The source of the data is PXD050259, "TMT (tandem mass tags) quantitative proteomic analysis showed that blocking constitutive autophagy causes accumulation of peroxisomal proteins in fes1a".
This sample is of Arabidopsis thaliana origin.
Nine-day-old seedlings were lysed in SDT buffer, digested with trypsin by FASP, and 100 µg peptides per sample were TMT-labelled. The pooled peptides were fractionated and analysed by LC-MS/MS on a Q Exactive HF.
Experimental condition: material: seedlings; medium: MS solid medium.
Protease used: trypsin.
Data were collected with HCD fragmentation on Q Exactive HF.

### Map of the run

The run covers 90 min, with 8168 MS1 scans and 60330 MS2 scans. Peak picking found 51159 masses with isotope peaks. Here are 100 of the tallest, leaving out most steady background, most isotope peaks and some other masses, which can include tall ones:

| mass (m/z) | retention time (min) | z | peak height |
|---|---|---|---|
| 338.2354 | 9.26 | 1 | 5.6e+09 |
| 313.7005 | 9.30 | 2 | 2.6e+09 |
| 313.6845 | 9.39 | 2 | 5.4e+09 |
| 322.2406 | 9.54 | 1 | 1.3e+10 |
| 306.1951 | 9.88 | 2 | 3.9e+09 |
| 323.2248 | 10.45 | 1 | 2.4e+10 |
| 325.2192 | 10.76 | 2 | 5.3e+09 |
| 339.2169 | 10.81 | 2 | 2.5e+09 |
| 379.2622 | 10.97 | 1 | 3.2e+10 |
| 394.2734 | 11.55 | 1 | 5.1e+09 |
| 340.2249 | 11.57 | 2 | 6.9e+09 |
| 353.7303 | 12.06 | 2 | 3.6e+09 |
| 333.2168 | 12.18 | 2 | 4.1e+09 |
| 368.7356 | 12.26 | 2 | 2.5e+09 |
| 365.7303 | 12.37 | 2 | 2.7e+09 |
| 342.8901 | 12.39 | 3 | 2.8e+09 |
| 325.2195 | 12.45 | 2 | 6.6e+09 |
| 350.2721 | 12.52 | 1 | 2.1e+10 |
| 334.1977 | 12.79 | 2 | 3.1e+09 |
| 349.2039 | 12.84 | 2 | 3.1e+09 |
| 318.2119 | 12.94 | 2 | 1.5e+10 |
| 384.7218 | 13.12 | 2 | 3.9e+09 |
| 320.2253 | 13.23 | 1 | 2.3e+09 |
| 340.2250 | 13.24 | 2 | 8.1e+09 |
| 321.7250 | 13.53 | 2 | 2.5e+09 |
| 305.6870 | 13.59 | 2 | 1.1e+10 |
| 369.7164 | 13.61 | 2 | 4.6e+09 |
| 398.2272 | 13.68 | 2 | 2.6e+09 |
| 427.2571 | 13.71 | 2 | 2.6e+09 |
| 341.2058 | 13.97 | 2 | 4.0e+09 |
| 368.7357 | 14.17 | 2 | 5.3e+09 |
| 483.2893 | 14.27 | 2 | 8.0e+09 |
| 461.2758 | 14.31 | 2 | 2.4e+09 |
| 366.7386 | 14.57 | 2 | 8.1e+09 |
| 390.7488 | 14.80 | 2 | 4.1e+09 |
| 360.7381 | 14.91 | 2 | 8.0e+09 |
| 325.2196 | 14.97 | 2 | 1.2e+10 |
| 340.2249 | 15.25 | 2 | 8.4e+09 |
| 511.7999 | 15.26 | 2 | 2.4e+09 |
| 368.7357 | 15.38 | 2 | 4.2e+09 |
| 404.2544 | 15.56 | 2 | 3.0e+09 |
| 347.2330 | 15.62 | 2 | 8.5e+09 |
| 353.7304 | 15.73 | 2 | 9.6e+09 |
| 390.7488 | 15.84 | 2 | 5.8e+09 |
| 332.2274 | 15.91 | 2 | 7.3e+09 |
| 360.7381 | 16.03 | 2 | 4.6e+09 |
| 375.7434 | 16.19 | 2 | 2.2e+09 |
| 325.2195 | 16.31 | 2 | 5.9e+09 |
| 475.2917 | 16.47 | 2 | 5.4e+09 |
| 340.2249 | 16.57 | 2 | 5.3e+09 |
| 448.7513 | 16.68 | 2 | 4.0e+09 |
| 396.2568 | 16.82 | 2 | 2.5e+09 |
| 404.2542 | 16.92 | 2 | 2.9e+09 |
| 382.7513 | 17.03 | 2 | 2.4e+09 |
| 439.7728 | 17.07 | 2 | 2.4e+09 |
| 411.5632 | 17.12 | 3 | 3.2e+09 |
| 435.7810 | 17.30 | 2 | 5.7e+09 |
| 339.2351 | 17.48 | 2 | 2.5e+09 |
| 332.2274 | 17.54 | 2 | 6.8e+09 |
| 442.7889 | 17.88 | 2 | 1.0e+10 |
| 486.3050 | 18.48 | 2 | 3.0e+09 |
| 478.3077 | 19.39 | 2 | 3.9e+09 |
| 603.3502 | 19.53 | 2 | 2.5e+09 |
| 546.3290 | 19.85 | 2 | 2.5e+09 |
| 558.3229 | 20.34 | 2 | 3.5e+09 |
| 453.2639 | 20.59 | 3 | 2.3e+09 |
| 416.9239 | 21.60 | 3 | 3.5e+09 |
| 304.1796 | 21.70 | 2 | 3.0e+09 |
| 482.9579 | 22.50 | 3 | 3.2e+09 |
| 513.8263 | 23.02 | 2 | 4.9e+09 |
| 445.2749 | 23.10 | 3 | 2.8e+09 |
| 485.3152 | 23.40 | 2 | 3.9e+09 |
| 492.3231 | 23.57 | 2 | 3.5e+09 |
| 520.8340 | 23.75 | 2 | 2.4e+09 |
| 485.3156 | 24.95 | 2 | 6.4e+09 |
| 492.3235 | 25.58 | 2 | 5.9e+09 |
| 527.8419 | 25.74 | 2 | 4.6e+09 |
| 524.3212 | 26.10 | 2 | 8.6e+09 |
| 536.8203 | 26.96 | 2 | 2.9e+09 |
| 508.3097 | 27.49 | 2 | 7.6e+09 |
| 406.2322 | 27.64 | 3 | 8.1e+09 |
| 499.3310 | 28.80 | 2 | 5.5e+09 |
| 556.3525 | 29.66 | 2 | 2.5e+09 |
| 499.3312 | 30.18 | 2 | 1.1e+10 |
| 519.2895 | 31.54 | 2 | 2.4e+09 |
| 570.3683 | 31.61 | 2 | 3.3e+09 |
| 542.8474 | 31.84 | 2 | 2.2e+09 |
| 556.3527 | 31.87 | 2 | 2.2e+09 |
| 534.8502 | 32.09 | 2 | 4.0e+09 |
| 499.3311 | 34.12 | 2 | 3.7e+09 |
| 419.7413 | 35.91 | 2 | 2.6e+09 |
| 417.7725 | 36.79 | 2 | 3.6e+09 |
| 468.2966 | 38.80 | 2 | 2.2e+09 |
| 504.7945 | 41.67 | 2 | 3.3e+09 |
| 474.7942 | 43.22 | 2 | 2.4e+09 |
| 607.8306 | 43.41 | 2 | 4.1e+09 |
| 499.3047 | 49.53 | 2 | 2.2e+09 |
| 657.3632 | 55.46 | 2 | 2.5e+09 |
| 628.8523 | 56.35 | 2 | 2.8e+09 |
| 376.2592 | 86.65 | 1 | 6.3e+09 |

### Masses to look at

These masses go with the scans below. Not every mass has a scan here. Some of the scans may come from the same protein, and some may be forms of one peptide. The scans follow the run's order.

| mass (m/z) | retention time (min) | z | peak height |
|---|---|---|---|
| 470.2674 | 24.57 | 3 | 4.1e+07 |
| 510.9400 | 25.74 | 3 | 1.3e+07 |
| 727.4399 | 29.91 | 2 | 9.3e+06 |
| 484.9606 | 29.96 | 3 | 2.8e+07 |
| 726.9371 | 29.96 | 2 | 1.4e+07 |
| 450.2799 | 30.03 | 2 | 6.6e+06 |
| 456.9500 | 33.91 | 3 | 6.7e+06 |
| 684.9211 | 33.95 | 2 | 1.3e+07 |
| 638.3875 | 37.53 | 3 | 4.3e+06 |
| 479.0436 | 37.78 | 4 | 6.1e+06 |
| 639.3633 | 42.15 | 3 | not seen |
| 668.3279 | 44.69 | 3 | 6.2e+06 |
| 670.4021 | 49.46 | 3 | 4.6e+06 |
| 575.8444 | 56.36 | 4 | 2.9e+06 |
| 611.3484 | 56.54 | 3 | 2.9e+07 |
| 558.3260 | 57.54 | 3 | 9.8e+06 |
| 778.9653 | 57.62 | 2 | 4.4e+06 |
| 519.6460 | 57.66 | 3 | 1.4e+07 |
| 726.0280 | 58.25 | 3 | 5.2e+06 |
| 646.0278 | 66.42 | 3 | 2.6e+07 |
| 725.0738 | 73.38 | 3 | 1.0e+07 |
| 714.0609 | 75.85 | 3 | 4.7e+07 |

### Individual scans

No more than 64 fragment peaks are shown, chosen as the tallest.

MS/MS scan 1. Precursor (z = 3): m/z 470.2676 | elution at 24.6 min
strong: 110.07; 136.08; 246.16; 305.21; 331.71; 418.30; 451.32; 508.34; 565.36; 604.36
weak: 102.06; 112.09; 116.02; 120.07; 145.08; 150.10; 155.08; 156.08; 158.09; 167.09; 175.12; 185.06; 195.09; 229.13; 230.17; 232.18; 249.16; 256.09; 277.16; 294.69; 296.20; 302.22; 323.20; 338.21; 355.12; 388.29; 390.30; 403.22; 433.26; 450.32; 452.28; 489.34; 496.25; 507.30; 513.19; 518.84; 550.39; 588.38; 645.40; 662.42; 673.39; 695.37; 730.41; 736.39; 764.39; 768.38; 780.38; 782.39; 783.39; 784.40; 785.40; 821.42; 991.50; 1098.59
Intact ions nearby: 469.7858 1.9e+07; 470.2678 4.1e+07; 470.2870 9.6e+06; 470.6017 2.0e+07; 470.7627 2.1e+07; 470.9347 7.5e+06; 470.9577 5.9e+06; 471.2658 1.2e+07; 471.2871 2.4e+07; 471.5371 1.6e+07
Interpretation: [TMTpro]-IADC[Carbamidomethyl]GHK[TMTpro]
Assignment confidence: 99%
From: Acyl-coenzyme A oxidase 3, peroxisomal (ACX3, P0CZ23) (or a close relative)
Explained peaks:
immonium H 110.07
y1 451.32
b1 418.30
b3 604.36
cleaved tag 305.21
y2^2 294.69
b2 489.34
b5 821.42
a1 390.30
y2 588.38
b4 764.39
y3 645.40
a4 736.39
y3^2 323.20
y6 991.50
C[Carbamidomethyl]GH internal 355.12
y6^2 496.25
y4^2 403.22

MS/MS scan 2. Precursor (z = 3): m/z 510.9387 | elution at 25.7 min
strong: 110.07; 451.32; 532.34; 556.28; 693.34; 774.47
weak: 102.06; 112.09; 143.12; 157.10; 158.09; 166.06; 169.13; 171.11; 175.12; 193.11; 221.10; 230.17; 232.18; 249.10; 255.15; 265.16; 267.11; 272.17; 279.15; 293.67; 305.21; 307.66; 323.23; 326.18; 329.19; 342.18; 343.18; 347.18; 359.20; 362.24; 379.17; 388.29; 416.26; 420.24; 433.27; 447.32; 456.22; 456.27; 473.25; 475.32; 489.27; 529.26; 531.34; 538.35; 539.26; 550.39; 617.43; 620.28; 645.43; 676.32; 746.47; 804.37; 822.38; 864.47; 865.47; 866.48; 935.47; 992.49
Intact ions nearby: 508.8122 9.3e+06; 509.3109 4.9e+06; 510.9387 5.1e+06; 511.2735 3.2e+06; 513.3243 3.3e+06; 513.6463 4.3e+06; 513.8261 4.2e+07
Interpretation: [TMTpro]-GLGLEHM[Oxidation]NSPR
Assignment confidence: 99%
From: Acyl-coenzyme A oxidase 3, peroxisomal (ACX3, P0CZ23) (or a close relative)
Explained peaks:
immonium H 110.07
b3 532.34
y5-CH4SO 556.28
y6-CH4SO 693.34
b5 774.47
b4 645.43
y4 473.25
y1 175.12
y2-NH3 255.15
y6-CH4SO^2 347.18
immonium E 102.06
cleaved tag 305.21
b1 362.24
y2 272.17
b2 475.32
a4 617.43
y7-CH4SO 822.38
y9-CH4SO 992.49
y1-NH3 158.09
y5 620.28
EH-H2O internal 249.10
y3 359.20
b6^2 456.27
a5 746.47
a2 447.32
EH internal 267.11
LG-CO internal 143.12
y3-NH3 342.18
immonium R-NH3 112.09
y4-NH3 456.22
LG internal 171.11
y6^2 379.17
y8-CH4SO 935.47

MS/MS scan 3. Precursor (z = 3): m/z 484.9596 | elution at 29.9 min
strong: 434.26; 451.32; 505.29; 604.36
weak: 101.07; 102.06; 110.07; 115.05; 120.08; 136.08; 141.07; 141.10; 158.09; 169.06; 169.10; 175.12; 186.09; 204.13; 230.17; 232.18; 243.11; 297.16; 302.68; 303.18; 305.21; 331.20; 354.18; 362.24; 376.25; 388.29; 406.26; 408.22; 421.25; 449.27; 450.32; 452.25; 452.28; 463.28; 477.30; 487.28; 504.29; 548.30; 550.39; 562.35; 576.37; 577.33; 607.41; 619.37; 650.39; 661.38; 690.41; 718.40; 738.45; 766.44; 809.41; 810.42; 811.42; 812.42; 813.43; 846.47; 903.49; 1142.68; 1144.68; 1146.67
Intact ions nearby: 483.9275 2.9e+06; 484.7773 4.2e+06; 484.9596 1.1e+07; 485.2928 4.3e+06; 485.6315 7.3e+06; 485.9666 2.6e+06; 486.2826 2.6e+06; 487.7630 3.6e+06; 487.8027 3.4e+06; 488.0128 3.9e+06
Interpretation: [TMTpro]-EAVGGQGVK[TMTpro]
Assignment confidence: 99%
From: Acyl-coenzyme A oxidase 3, peroxisomal (ACX3, P0CZ23)
Explained peaks:
y1 451.32
b2 505.29
b3 604.36
b1 434.26
y3 607.41
cleaved tag 305.21
GG internal 115.05
b4 661.38
immonium Q 101.07
GQ internal 186.09
y2 550.39
b5 718.40
a3 576.37
a2 477.30
GGQ internal 243.11
a1 406.26
b2-H2O 487.28
GQ-CO internal 158.09
b7 903.49
immonium E 102.06
a5 690.41
b6 846.47

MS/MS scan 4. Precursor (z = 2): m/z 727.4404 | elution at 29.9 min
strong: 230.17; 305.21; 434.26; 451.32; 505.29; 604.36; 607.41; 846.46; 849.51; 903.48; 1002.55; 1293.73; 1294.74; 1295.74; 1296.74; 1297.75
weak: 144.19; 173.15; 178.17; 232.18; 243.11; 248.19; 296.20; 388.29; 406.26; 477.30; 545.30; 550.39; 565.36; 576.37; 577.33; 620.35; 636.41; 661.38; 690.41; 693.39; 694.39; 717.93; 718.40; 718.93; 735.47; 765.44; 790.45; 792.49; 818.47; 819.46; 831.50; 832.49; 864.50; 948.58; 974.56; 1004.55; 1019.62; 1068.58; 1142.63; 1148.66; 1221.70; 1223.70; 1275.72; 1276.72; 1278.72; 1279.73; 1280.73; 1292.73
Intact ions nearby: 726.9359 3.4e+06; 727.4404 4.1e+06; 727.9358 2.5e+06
Interpretation: [TMTpro]-EAVGGQGVK[TMTpro] picked at isotope +1
Assignment confidence: 99%
From: Acyl-coenzyme A oxidase 3, peroxisomal (ACX3, P0CZ23)
Explained peaks:
y1 451.32
b1 434.26
b2 505.29
y6 849.51
b3 604.36
y3 607.41
cleaved tag 305.21
b6 846.46
b7 903.48
b8 1002.55
y8 1019.62
b4 661.38
a3 576.37
y5 792.49
a1 406.26
y7 948.58
b5 718.40
y2 550.39
a2 477.30
a8 974.56
a6 818.47
y4 735.47
prec-H2O^2 717.93
y6-NH3 832.49
a5 690.41
GGQ internal 243.11

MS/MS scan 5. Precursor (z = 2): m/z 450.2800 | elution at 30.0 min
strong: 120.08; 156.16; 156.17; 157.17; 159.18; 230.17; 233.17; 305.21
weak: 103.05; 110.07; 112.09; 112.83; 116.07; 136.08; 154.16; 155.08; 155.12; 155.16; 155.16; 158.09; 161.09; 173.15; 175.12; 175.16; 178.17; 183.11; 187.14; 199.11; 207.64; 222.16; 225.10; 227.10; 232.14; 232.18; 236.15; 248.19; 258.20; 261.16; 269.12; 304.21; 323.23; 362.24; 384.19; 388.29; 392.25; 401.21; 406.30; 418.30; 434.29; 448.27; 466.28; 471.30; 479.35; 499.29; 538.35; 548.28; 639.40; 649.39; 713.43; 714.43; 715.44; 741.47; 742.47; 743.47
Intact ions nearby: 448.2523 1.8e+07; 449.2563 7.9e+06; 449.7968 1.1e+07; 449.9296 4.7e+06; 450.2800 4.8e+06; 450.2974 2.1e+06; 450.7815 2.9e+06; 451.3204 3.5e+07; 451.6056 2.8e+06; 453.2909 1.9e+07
Interpretation: unassigned

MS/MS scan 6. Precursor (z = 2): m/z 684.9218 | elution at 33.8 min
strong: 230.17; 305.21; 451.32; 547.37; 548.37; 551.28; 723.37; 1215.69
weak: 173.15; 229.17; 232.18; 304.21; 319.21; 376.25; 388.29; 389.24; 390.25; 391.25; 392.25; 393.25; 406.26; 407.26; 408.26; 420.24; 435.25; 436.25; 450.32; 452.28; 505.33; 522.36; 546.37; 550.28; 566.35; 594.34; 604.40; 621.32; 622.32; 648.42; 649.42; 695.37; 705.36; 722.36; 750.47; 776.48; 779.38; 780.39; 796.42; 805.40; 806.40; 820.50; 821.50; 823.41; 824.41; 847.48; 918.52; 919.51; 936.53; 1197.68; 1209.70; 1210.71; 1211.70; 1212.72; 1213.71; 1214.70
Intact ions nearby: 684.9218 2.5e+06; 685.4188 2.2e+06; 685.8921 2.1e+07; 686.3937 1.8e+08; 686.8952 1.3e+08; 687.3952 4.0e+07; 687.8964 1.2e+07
Interpretation: [TMTpro]-TVVQDAK[TMTpro]
Assignment confidence: 90%
From: Similarity to heat shock protein (Q9FND5)
Explained peaks:
y1 451.32
cleaved tag 305.21
b1 406.26
y2 522.36
b5 847.48
b3 604.40
b2 505.33
b6 918.52

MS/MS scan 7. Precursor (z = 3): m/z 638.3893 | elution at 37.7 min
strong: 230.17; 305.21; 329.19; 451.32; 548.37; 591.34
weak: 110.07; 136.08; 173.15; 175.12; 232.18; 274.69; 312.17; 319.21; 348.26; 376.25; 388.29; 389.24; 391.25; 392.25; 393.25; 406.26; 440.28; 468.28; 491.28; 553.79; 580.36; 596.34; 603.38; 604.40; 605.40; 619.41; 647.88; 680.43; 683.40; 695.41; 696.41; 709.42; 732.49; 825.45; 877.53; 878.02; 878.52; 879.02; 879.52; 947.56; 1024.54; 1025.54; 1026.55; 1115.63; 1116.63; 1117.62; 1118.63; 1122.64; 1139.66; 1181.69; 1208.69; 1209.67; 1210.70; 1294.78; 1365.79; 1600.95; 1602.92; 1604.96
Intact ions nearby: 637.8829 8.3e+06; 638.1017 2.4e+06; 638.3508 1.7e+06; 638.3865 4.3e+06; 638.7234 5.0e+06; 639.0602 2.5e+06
Interpretation: [TMTpro]-AK[TMTpro]EEDIAPK[TMTpro]
Assignment confidence: 99%
From: Similarity to heat shock protein (Q9FND5)
Explained peaks:
y2 548.37
b5^2 591.34
y1 451.32
cleaved tag 305.21
y3 619.41
b1 376.25
b6^2 647.88
b7^2 683.40
y4 732.49
y2^2 274.69
a1 348.26
b7 1365.79

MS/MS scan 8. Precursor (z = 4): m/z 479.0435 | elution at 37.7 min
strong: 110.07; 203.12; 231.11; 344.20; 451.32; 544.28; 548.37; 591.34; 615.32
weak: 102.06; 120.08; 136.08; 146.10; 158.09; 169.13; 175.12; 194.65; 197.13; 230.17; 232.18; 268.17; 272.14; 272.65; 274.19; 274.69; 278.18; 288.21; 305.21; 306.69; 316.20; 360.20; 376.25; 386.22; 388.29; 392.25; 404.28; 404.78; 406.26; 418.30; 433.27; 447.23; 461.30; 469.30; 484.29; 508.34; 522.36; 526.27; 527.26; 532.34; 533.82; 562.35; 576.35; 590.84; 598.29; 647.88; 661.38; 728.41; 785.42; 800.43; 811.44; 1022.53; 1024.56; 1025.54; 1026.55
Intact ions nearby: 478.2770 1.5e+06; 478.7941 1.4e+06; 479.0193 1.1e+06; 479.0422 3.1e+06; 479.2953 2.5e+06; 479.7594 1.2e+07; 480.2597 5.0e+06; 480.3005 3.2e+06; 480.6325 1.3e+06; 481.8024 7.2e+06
Same neutral mass as scan 7, in a different charge state and at about the same time. The peaks in common include scan 7's b1, b5^2, b6^2, y1, y2 and y2^2.
Interpretation: [TMTpro]-AK[TMTpro]EEDIAPK[TMTpro]
Assignment confidence: 99%
From: Similarity to heat shock protein (Q9FND5)
Explained peaks:
b5^2 591.34
y1 451.32
y2 548.37
y2^2 274.69
cleaved tag 305.21
b2^2 404.78
b3^2 469.30
immonium E 102.06
b1 376.25
b4^2 533.82
b6^2 647.88

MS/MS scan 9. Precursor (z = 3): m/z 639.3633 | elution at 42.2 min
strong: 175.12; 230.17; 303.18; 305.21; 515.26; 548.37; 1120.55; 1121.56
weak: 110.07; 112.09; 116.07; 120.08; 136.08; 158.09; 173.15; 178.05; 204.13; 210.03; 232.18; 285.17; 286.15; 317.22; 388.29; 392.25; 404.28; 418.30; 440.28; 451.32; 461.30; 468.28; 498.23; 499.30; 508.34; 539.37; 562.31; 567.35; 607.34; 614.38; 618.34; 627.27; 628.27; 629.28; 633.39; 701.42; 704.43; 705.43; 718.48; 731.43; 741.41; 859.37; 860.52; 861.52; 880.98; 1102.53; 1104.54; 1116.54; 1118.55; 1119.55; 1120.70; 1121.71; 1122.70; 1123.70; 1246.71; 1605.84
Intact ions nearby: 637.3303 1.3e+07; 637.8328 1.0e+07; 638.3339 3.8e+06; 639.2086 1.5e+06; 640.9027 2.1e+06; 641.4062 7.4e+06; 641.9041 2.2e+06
Interpretation: [TMTpro]-YVSSIK[TMTpro]DPDQR
Assignment confidence: 99%
From: Acyl-coenzyme A oxidase 3, peroxisomal (ACX3, P0CZ23) (or a close relative)
Explained peaks:
y2 303.18
y4 515.26
y1 175.12
cleaved tag 305.21
b1 468.28
y2-NH3 286.15
immonium Y 136.08
y1-NH3 158.09
b7^2 701.42
immonium R-NH3 112.09
y2-H2O 285.17
b2 567.35
b4 741.41
y4-NH3 498.23
a1 440.28

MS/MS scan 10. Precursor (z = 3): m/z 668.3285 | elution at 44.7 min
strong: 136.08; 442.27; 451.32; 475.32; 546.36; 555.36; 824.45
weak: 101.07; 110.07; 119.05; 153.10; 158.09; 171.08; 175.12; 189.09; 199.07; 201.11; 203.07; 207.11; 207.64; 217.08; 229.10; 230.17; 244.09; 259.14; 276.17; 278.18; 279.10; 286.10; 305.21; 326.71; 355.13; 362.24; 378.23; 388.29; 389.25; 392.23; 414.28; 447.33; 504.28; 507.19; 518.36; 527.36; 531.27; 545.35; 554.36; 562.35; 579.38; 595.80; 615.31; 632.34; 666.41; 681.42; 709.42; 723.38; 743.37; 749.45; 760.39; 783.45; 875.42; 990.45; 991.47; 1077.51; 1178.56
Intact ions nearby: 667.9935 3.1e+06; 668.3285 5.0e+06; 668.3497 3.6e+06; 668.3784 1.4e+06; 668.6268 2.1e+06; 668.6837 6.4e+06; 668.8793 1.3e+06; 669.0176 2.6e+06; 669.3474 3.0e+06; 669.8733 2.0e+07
Interpretation: unassigned

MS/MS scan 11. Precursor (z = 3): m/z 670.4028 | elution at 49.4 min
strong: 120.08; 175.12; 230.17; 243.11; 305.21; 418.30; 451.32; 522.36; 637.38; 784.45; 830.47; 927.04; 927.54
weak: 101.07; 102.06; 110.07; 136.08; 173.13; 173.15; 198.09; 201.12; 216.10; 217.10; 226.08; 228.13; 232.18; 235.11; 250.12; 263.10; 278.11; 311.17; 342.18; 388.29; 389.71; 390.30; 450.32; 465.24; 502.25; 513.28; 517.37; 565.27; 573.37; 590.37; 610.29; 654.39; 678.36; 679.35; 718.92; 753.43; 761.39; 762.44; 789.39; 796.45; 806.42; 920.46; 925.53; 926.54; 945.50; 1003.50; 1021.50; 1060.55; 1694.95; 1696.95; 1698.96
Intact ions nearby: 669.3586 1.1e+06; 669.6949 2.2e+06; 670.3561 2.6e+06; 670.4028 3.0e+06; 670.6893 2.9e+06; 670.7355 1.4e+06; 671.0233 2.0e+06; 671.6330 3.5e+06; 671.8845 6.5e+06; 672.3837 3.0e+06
Interpretation: [TMTpro]-IVK[TMTpro]DDQESIVVR
Assignment confidence: 99%
From: Similarity to heat shock protein (Q9FND5)
Explained peaks:
y1 175.12
cleaved tag 305.21
y7 830.47
b1 418.30
y8 945.50
y5 573.37
b8^2 762.44
b5^2 590.37
a1 390.30
y11^2 796.45
b7^2 718.92
immonium Q 101.07
b8-H2O^2 753.43
b2 517.37
immonium E 102.06
b6^2 654.39

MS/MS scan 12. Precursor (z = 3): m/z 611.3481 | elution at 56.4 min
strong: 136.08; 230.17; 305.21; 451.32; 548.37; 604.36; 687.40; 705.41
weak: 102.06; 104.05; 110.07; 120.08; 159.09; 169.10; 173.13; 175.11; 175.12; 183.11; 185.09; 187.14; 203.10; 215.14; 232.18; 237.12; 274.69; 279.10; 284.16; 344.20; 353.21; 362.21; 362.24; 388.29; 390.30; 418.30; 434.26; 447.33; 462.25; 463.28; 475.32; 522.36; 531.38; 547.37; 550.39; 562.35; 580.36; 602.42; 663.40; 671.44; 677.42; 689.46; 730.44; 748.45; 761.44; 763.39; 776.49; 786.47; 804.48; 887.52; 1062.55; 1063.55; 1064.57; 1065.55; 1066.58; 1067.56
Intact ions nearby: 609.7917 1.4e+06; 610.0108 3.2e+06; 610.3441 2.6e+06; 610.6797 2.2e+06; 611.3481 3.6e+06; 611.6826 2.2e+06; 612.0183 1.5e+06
Interpretation: [TMTpro]-GIETVTTYDPK[TMTpro]
Assignment confidence: 99%
From: Acyl-coenzyme A oxidase 3, peroxisomal (ACX3, P0CZ23)
Explained peaks:
y2 548.37
y1 451.32
b4 705.41
immonium Y 136.08
b3 604.36
b4-H2O 687.40
cleaved tag 305.21
b2 475.32
y2^2 274.69
TT-H2O internal 185.09
b5 804.48
b1 362.24
y3 663.40
immonium E 102.06
b6-H2O 887.52
a4 677.42
TT internal 203.10
TT-CO internal 175.11
a2 447.33
b5-H2O 786.47
YD internal 279.10
a5 776.49

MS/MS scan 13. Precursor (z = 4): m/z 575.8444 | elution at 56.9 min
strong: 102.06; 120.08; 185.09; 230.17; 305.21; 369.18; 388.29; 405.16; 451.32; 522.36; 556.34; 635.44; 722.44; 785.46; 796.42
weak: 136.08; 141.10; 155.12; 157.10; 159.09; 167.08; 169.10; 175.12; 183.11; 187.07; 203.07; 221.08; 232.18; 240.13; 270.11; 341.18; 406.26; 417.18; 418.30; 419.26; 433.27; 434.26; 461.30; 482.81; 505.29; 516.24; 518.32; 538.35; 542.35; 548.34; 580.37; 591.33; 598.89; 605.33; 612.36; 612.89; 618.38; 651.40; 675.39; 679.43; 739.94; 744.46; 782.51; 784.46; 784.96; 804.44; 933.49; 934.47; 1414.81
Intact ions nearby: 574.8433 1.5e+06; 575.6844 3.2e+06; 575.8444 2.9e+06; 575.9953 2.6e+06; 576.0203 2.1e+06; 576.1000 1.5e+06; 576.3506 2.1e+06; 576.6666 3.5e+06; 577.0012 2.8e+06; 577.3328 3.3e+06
Interpretation: [TMTpro]-EAIGEELK[TMTpro]VPSSK[TMTpro] picked at isotope +1
Assignment confidence: 90%
From: Similarity to heat shock protein (Q9FND5)
Explained peaks:
y1 451.32
cleaved tag 305.21
y4 722.44
immonium E 102.06
b2 505.29
b3 618.38
b6 933.49
b1 434.26
b8^2 739.94
a1 406.26
y2 538.35
b5 804.44

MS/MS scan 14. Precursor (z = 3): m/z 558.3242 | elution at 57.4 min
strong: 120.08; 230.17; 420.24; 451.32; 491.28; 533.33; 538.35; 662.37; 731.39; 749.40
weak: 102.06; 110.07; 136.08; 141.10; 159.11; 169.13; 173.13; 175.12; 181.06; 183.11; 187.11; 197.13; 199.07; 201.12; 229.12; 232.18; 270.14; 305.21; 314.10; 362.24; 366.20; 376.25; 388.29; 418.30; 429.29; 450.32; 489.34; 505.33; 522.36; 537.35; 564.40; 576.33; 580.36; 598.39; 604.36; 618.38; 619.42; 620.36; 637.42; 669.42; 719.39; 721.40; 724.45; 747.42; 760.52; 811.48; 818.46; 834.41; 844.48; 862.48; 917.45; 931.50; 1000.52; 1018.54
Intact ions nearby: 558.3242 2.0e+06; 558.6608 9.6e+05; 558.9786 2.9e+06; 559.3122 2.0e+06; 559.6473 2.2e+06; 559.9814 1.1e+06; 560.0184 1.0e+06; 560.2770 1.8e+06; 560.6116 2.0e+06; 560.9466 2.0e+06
Interpretation: [TMTpro]-DIESLSSVSK[TMTpro]
Assignment confidence: 99%
From: Similarity to heat shock protein (Q9FND5)
Explained peaks:
y1 451.32
y2 538.35
b4 749.40
b4-H2O 731.39
b3 662.37
b2 533.33
b1 420.24
cleaved tag 305.21
immonium E 102.06
SV-CO internal 159.11
y3 637.42
SL-CO internal 173.13
b7-H2O 1018.54
y3-H2O 619.42
a4 721.40
y4 724.45
SV internal 187.11
SL-H2O internal 183.11
b5 862.48
SL internal 201.12
b6-H2O 931.50
y5 811.48
a2 505.33
b5-H2O 844.48
Probably mixed in: [TMTpro]-GELDDTAAFK[TMTpro], charge 3, m/z 558.98; its peaks: b2 491.28, y2 598.39, b3 604.36, y3 669.42, b4 719.39, b5 834.41

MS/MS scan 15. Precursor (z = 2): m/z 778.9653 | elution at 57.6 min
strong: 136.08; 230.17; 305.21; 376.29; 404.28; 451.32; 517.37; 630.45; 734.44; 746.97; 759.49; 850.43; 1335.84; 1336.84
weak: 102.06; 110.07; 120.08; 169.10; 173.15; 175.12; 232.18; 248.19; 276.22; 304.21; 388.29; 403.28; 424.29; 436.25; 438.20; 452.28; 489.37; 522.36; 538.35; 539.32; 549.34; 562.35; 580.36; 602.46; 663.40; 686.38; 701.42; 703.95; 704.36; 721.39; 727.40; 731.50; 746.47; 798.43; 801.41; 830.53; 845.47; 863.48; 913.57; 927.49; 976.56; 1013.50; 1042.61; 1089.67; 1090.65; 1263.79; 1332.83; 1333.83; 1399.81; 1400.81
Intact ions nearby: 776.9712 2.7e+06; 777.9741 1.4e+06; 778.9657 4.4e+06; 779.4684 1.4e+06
Interpretation: [TMTpro]-VLIEAM[Oxidation]EK[TMTpro]
Assignment confidence: 99%
From: Large ribosomal subunit protein eL14z (RPL14A, Q9SIM4)
Explained peaks:
b1 404.28
b2 517.37
prec-CH4SO^2 746.97
y1 451.32
cleaved tag 305.21
a1 376.29
b3 630.45
b4 759.49
y4-CH4SO 734.44
b5 830.53
y3-CH4SO 663.40
y5-CH4SO 863.48
y2 580.36
y6-CH4SO 976.56
a3 602.46
b6-CH4SO 913.57
b7-CH4SO 1042.61
y4 798.43
y2-H2O 562.35
a4 731.50
a2 489.37
immonium E 102.06
y3 727.40

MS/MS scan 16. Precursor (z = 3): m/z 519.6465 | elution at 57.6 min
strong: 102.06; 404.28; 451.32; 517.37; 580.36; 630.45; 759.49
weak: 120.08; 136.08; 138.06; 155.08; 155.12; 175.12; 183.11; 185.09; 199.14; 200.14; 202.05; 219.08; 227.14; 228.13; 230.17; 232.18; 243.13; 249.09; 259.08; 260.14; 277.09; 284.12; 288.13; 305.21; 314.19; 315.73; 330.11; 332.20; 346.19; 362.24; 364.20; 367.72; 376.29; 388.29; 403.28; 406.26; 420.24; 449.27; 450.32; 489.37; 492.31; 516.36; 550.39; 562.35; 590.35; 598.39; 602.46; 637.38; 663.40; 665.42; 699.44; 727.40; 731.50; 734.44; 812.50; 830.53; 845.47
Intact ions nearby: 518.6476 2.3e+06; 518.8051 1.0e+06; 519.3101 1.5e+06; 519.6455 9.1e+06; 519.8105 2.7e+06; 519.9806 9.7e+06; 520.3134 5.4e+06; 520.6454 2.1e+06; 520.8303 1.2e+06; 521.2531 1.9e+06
Same neutral mass as scan 15, in a different charge state and at about the same time. The peaks in common include scan 15's b1, b2, b3, b4, b5, y1, y2 and y3.
Interpretation: [TMTpro]-VLIEAM[Oxidation]EK[TMTpro]
Assignment confidence: 99%
From: Large ribosomal subunit protein eL14z (RPL14A, Q9SIM4)
Explained peaks:
b2 517.37
y1 451.32
b1 404.28
b3 630.45
y2 580.36
b4 759.49
immonium E 102.06
cleaved tag 305.21
a1 376.29
y2-H2O 562.35
y3-CH4SO 663.40
y3-CH4SO^2 332.20
b5 830.53
y4-CH4SO 734.44
a2 489.37
a3 602.46
AM[Oxidation] internal 219.08
y3 727.40
IE internal 243.13
a4 731.50
M[Oxidation]E internal 277.09
M[Oxidation]E-CO internal 249.09
y3^2 364.20
M[Oxidation]E-H2O internal 259.08

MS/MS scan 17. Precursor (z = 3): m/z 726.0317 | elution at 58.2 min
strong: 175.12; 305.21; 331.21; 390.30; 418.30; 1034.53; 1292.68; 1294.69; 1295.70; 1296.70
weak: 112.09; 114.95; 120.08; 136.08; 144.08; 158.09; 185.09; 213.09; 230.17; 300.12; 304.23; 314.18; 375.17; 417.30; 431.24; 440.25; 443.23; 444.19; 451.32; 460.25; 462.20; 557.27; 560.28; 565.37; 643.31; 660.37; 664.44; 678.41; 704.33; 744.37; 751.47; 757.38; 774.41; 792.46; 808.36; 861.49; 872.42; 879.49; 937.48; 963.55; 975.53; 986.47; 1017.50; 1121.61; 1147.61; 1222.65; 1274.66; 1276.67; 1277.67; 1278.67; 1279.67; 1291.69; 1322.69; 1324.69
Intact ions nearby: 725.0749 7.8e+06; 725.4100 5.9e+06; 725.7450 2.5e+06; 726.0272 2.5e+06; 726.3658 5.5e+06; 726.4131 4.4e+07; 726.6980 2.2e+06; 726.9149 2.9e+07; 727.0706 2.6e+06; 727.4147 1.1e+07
Interpretation: [TMTpro]-IFVSPDYNQTM[Oxidation]EQQR
Assignment confidence: 90%
From: Acyl-coenzyme A oxidase 3, peroxisomal (ACX3, P0CZ23) (or a close relative)
Explained peaks:
b1 418.30
a1 390.30
y1 175.12
cleaved tag 305.21
b2 565.37
immonium Y 136.08
b3 664.44
b4 751.47
y1-NH3 158.09
y6-CH4SO 744.37
y3 431.24
b6 963.55
immonium F 120.08
y4 560.28
y8-CH4SO 986.47
SPD internal 300.12
y5-CH4SO 643.31
immonium R-NH3 112.09
y6 808.36
y7-CH4SO 872.42
Probably mixed in: [TMTpro]-LPYNSIEGVR, charge 2, m/z 726.41; its peaks: y3 331.21, y4 460.25, y6 660.37, b3 678.41, y7 774.41, b4 792.46, b5 879.49, y8 937.48, y9 1034.53, b7 1121.61

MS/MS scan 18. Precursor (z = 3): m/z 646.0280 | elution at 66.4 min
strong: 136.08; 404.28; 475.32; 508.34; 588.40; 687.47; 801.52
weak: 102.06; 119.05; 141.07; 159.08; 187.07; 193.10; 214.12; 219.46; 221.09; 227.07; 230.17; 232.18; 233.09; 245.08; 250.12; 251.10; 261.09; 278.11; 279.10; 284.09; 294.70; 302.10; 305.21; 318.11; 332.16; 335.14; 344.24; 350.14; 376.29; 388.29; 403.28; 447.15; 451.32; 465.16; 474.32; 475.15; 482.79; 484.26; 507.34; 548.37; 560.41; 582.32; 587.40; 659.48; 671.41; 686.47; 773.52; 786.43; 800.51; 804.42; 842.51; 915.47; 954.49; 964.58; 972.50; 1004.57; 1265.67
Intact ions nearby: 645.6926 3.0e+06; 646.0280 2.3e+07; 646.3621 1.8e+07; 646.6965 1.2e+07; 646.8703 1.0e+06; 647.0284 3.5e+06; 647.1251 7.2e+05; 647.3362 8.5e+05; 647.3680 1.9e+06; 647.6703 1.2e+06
Interpretation: [TMTpro]-VALVNYGEDYGK[TMTpro]
Assignment confidence: 99%
From: Large ribosomal subunit protein eL14z (RPL14A, Q9SIM4)
Explained peaks:
immonium Y 136.08
b3 588.40
y2 508.34
b2 475.32
b5 801.52
b4 687.47
b1 404.28
y3 671.41
y1 451.32
y4 786.43
cleaved tag 305.21
NY-CO internal 250.12
DY-CO internal 251.10
a1 376.29
NY internal 278.11
YG internal 221.09
a3 560.41
GE internal 187.07
immonium E 102.06
VN internal 214.12
GED internal 302.10
y6 972.50
YGED internal 465.16
a4 659.48
a5 773.52
GE-CO internal 159.08
YGE internal 350.14
ED internal 245.08
y5 915.47
NYG internal 335.14
b6 964.58
GED-H2O internal 284.09
ED-H2O internal 227.07
YG-CO internal 193.10
y6-H2O 954.49
b7-NH3 1004.57
b9 1265.67
DY internal 279.10

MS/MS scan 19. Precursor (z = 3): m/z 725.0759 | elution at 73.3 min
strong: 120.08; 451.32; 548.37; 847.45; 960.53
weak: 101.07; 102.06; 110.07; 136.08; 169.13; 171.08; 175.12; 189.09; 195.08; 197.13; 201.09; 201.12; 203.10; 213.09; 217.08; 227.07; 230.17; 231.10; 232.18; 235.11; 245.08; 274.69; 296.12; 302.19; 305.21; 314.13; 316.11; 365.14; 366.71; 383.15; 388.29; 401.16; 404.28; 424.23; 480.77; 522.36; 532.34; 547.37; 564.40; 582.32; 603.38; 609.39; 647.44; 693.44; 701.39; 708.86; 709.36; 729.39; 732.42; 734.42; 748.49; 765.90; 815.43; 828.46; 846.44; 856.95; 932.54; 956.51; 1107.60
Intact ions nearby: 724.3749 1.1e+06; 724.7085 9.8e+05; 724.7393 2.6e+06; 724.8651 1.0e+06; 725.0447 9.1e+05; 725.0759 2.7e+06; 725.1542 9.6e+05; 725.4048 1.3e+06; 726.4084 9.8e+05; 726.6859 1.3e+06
Interpretation: [TMTpro]-VQAEDIFSTETVPK[TMTpro] picked at isotope +1
Assignment confidence: 99%
From: Similarity to heat shock protein (Q9FND5)
Explained peaks:
y2 548.37
b5 847.45
immonium F 120.08
y1 451.32
b6 960.53
b2 532.34
b1 404.28
cleaved tag 305.21
b3 603.38
TE-H2O internal 213.09
b4 732.42
b7 1107.60
immonium E 102.06
y2^2 274.69
AED internal 316.11
ST-H2O internal 171.08
TV internal 201.12
ED internal 245.08
ST internal 189.09
TE internal 231.10
immonium Q 101.07
y3 647.44
AE internal 201.09
TE-CO internal 203.10
y4 748.49
a6 932.54
VP-CO internal 169.13
VP internal 197.13
ED-CO internal 217.08
FS internal 235.11
ED-H2O internal 227.07

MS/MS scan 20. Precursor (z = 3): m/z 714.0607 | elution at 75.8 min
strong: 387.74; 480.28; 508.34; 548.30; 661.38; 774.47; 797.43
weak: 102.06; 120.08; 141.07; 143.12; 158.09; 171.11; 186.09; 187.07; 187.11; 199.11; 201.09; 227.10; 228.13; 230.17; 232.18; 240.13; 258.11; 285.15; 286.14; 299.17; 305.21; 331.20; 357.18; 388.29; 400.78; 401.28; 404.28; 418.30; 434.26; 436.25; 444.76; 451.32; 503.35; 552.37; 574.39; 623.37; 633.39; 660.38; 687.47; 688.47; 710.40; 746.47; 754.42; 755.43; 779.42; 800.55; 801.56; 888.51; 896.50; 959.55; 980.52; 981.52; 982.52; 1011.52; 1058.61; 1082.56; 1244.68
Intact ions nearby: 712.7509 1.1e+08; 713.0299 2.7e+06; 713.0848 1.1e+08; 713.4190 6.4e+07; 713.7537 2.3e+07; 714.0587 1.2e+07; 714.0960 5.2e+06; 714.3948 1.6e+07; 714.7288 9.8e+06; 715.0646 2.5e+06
Interpretation: [TMTpro]-ENLLNAVADVSSDGK[TMTpro]
Assignment confidence: 99%
From: Acyl-coenzyme A oxidase 3, peroxisomal (ACX3, P0CZ23)
Explained peaks:
b3 661.38
y2 508.34
b2 548.30
b4 774.47
y5 797.43
b6 959.55
y1 451.32
b5 888.51
y4 710.40
y3 623.37
NL internal 228.13
a3 633.39
cleaved tag 305.21
NA internal 186.09
VS internal 187.11
b1 434.26
VAD internal 286.14
AV internal 171.11
NA-CO internal 158.09
AV-CO internal 143.12
NAV internal 285.15
AD internal 187.07
y8 1082.56
y6 896.50
immonium E 102.06
a4 746.47
y7 1011.52
y5-H2O 779.42
b7 1058.61
AVAD internal 357.18
LNA internal 299.17
b9 1244.68

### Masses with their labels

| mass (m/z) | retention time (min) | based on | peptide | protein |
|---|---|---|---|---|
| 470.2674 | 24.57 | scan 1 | [TMTpro]-IADC[Carbamidomethyl]GHK[TMTpro] | ACX3 (or a close relative) |
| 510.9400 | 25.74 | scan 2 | [TMTpro]-GLGLEHM[Oxidation]NSPR | ACX3 (or a close relative) |
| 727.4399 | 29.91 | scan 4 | [TMTpro]-EAVGGQGVK[TMTpro] picked at isotope +1 | ACX3 |
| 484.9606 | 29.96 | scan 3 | [TMTpro]-EAVGGQGVK[TMTpro] | ACX3 |
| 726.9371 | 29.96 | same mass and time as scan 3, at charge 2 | [TMTpro]-EAVGGQGVK[TMTpro] | ACX3 |
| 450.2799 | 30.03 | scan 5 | unassigned | - |
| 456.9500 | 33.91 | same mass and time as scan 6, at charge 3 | [TMTpro]-TVVQDAK[TMTpro] | Similarity to heat shock protein (Q9FND5) |
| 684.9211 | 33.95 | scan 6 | [TMTpro]-TVVQDAK[TMTpro] | Similarity to heat shock protein (Q9FND5) |
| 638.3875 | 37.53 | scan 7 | [TMTpro]-AK[TMTpro]EEDIAPK[TMTpro] | Similarity to heat shock protein (Q9FND5) |
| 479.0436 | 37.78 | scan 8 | [TMTpro]-AK[TMTpro]EEDIAPK[TMTpro] | Similarity to heat shock protein (Q9FND5) |
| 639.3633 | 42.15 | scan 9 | [TMTpro]-YVSSIK[TMTpro]DPDQR | ACX3 (or a close relative) |
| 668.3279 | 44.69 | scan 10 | unassigned | - |
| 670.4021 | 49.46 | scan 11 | [TMTpro]-IVK[TMTpro]DDQESIVVR | Similarity to heat shock protein (Q9FND5) |
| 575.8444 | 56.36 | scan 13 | [TMTpro]-EAIGEELK[TMTpro]VPSSK[TMTpro] picked at isotope +1 | Similarity to heat shock protein (Q9FND5) |
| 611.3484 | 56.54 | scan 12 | [TMTpro]-GIETVTTYDPK[TMTpro] | ACX3 |
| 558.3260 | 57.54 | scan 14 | [TMTpro]-DIESLSSVSK[TMTpro] | Similarity to heat shock protein (Q9FND5) |
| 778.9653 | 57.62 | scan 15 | [TMTpro]-VLIEAM[Oxidation]EK[TMTpro] | RPL14A |
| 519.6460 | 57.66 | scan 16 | [TMTpro]-VLIEAM[Oxidation]EK[TMTpro] | RPL14A |
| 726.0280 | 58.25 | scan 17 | [TMTpro]-IFVSPDYNQTM[Oxidation]EQQR | ACX3 (or a close relative) |
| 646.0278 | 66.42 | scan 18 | [TMTpro]-VALVNYGEDYGK[TMTpro] | RPL14A |
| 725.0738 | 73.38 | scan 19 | [TMTpro]-VQAEDIFSTETVPK[TMTpro] picked at isotope +1 | Similarity to heat shock protein (Q9FND5) |
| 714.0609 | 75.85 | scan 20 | [TMTpro]-ENLLNAVADVSSDGK[TMTpro] | ACX3 |

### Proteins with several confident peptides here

- Scans 1, 2, 3, 4, 9, 12, 17 and 20: 7 peptides of Acyl-coenzyme A oxidase 3, peroxisomal (ACX3, P0CZ23). These scans cover residues 87-101, 199-209, 272-278, 299-324, 441-449 and 498-508 of its 675 residues. 4 of the peptides could also come from a close relative.
- Scans 6, 7, 8, 11, 13, 14 and 19: 6 peptides of Similarity to heat shock protein (Q9FND5). These scans cover residues 98-109, 613-621, 1226-1232, 2100-2113, 2516-2528 and 2748-2757 of its 2910 residues.
- Scans 15, 16 and 18: 2 peptides of Large ribosomal subunit protein eL14z (RPL14A, Q9SIM4). These scans cover residues 12-23 and 70-77 of its 134 residues.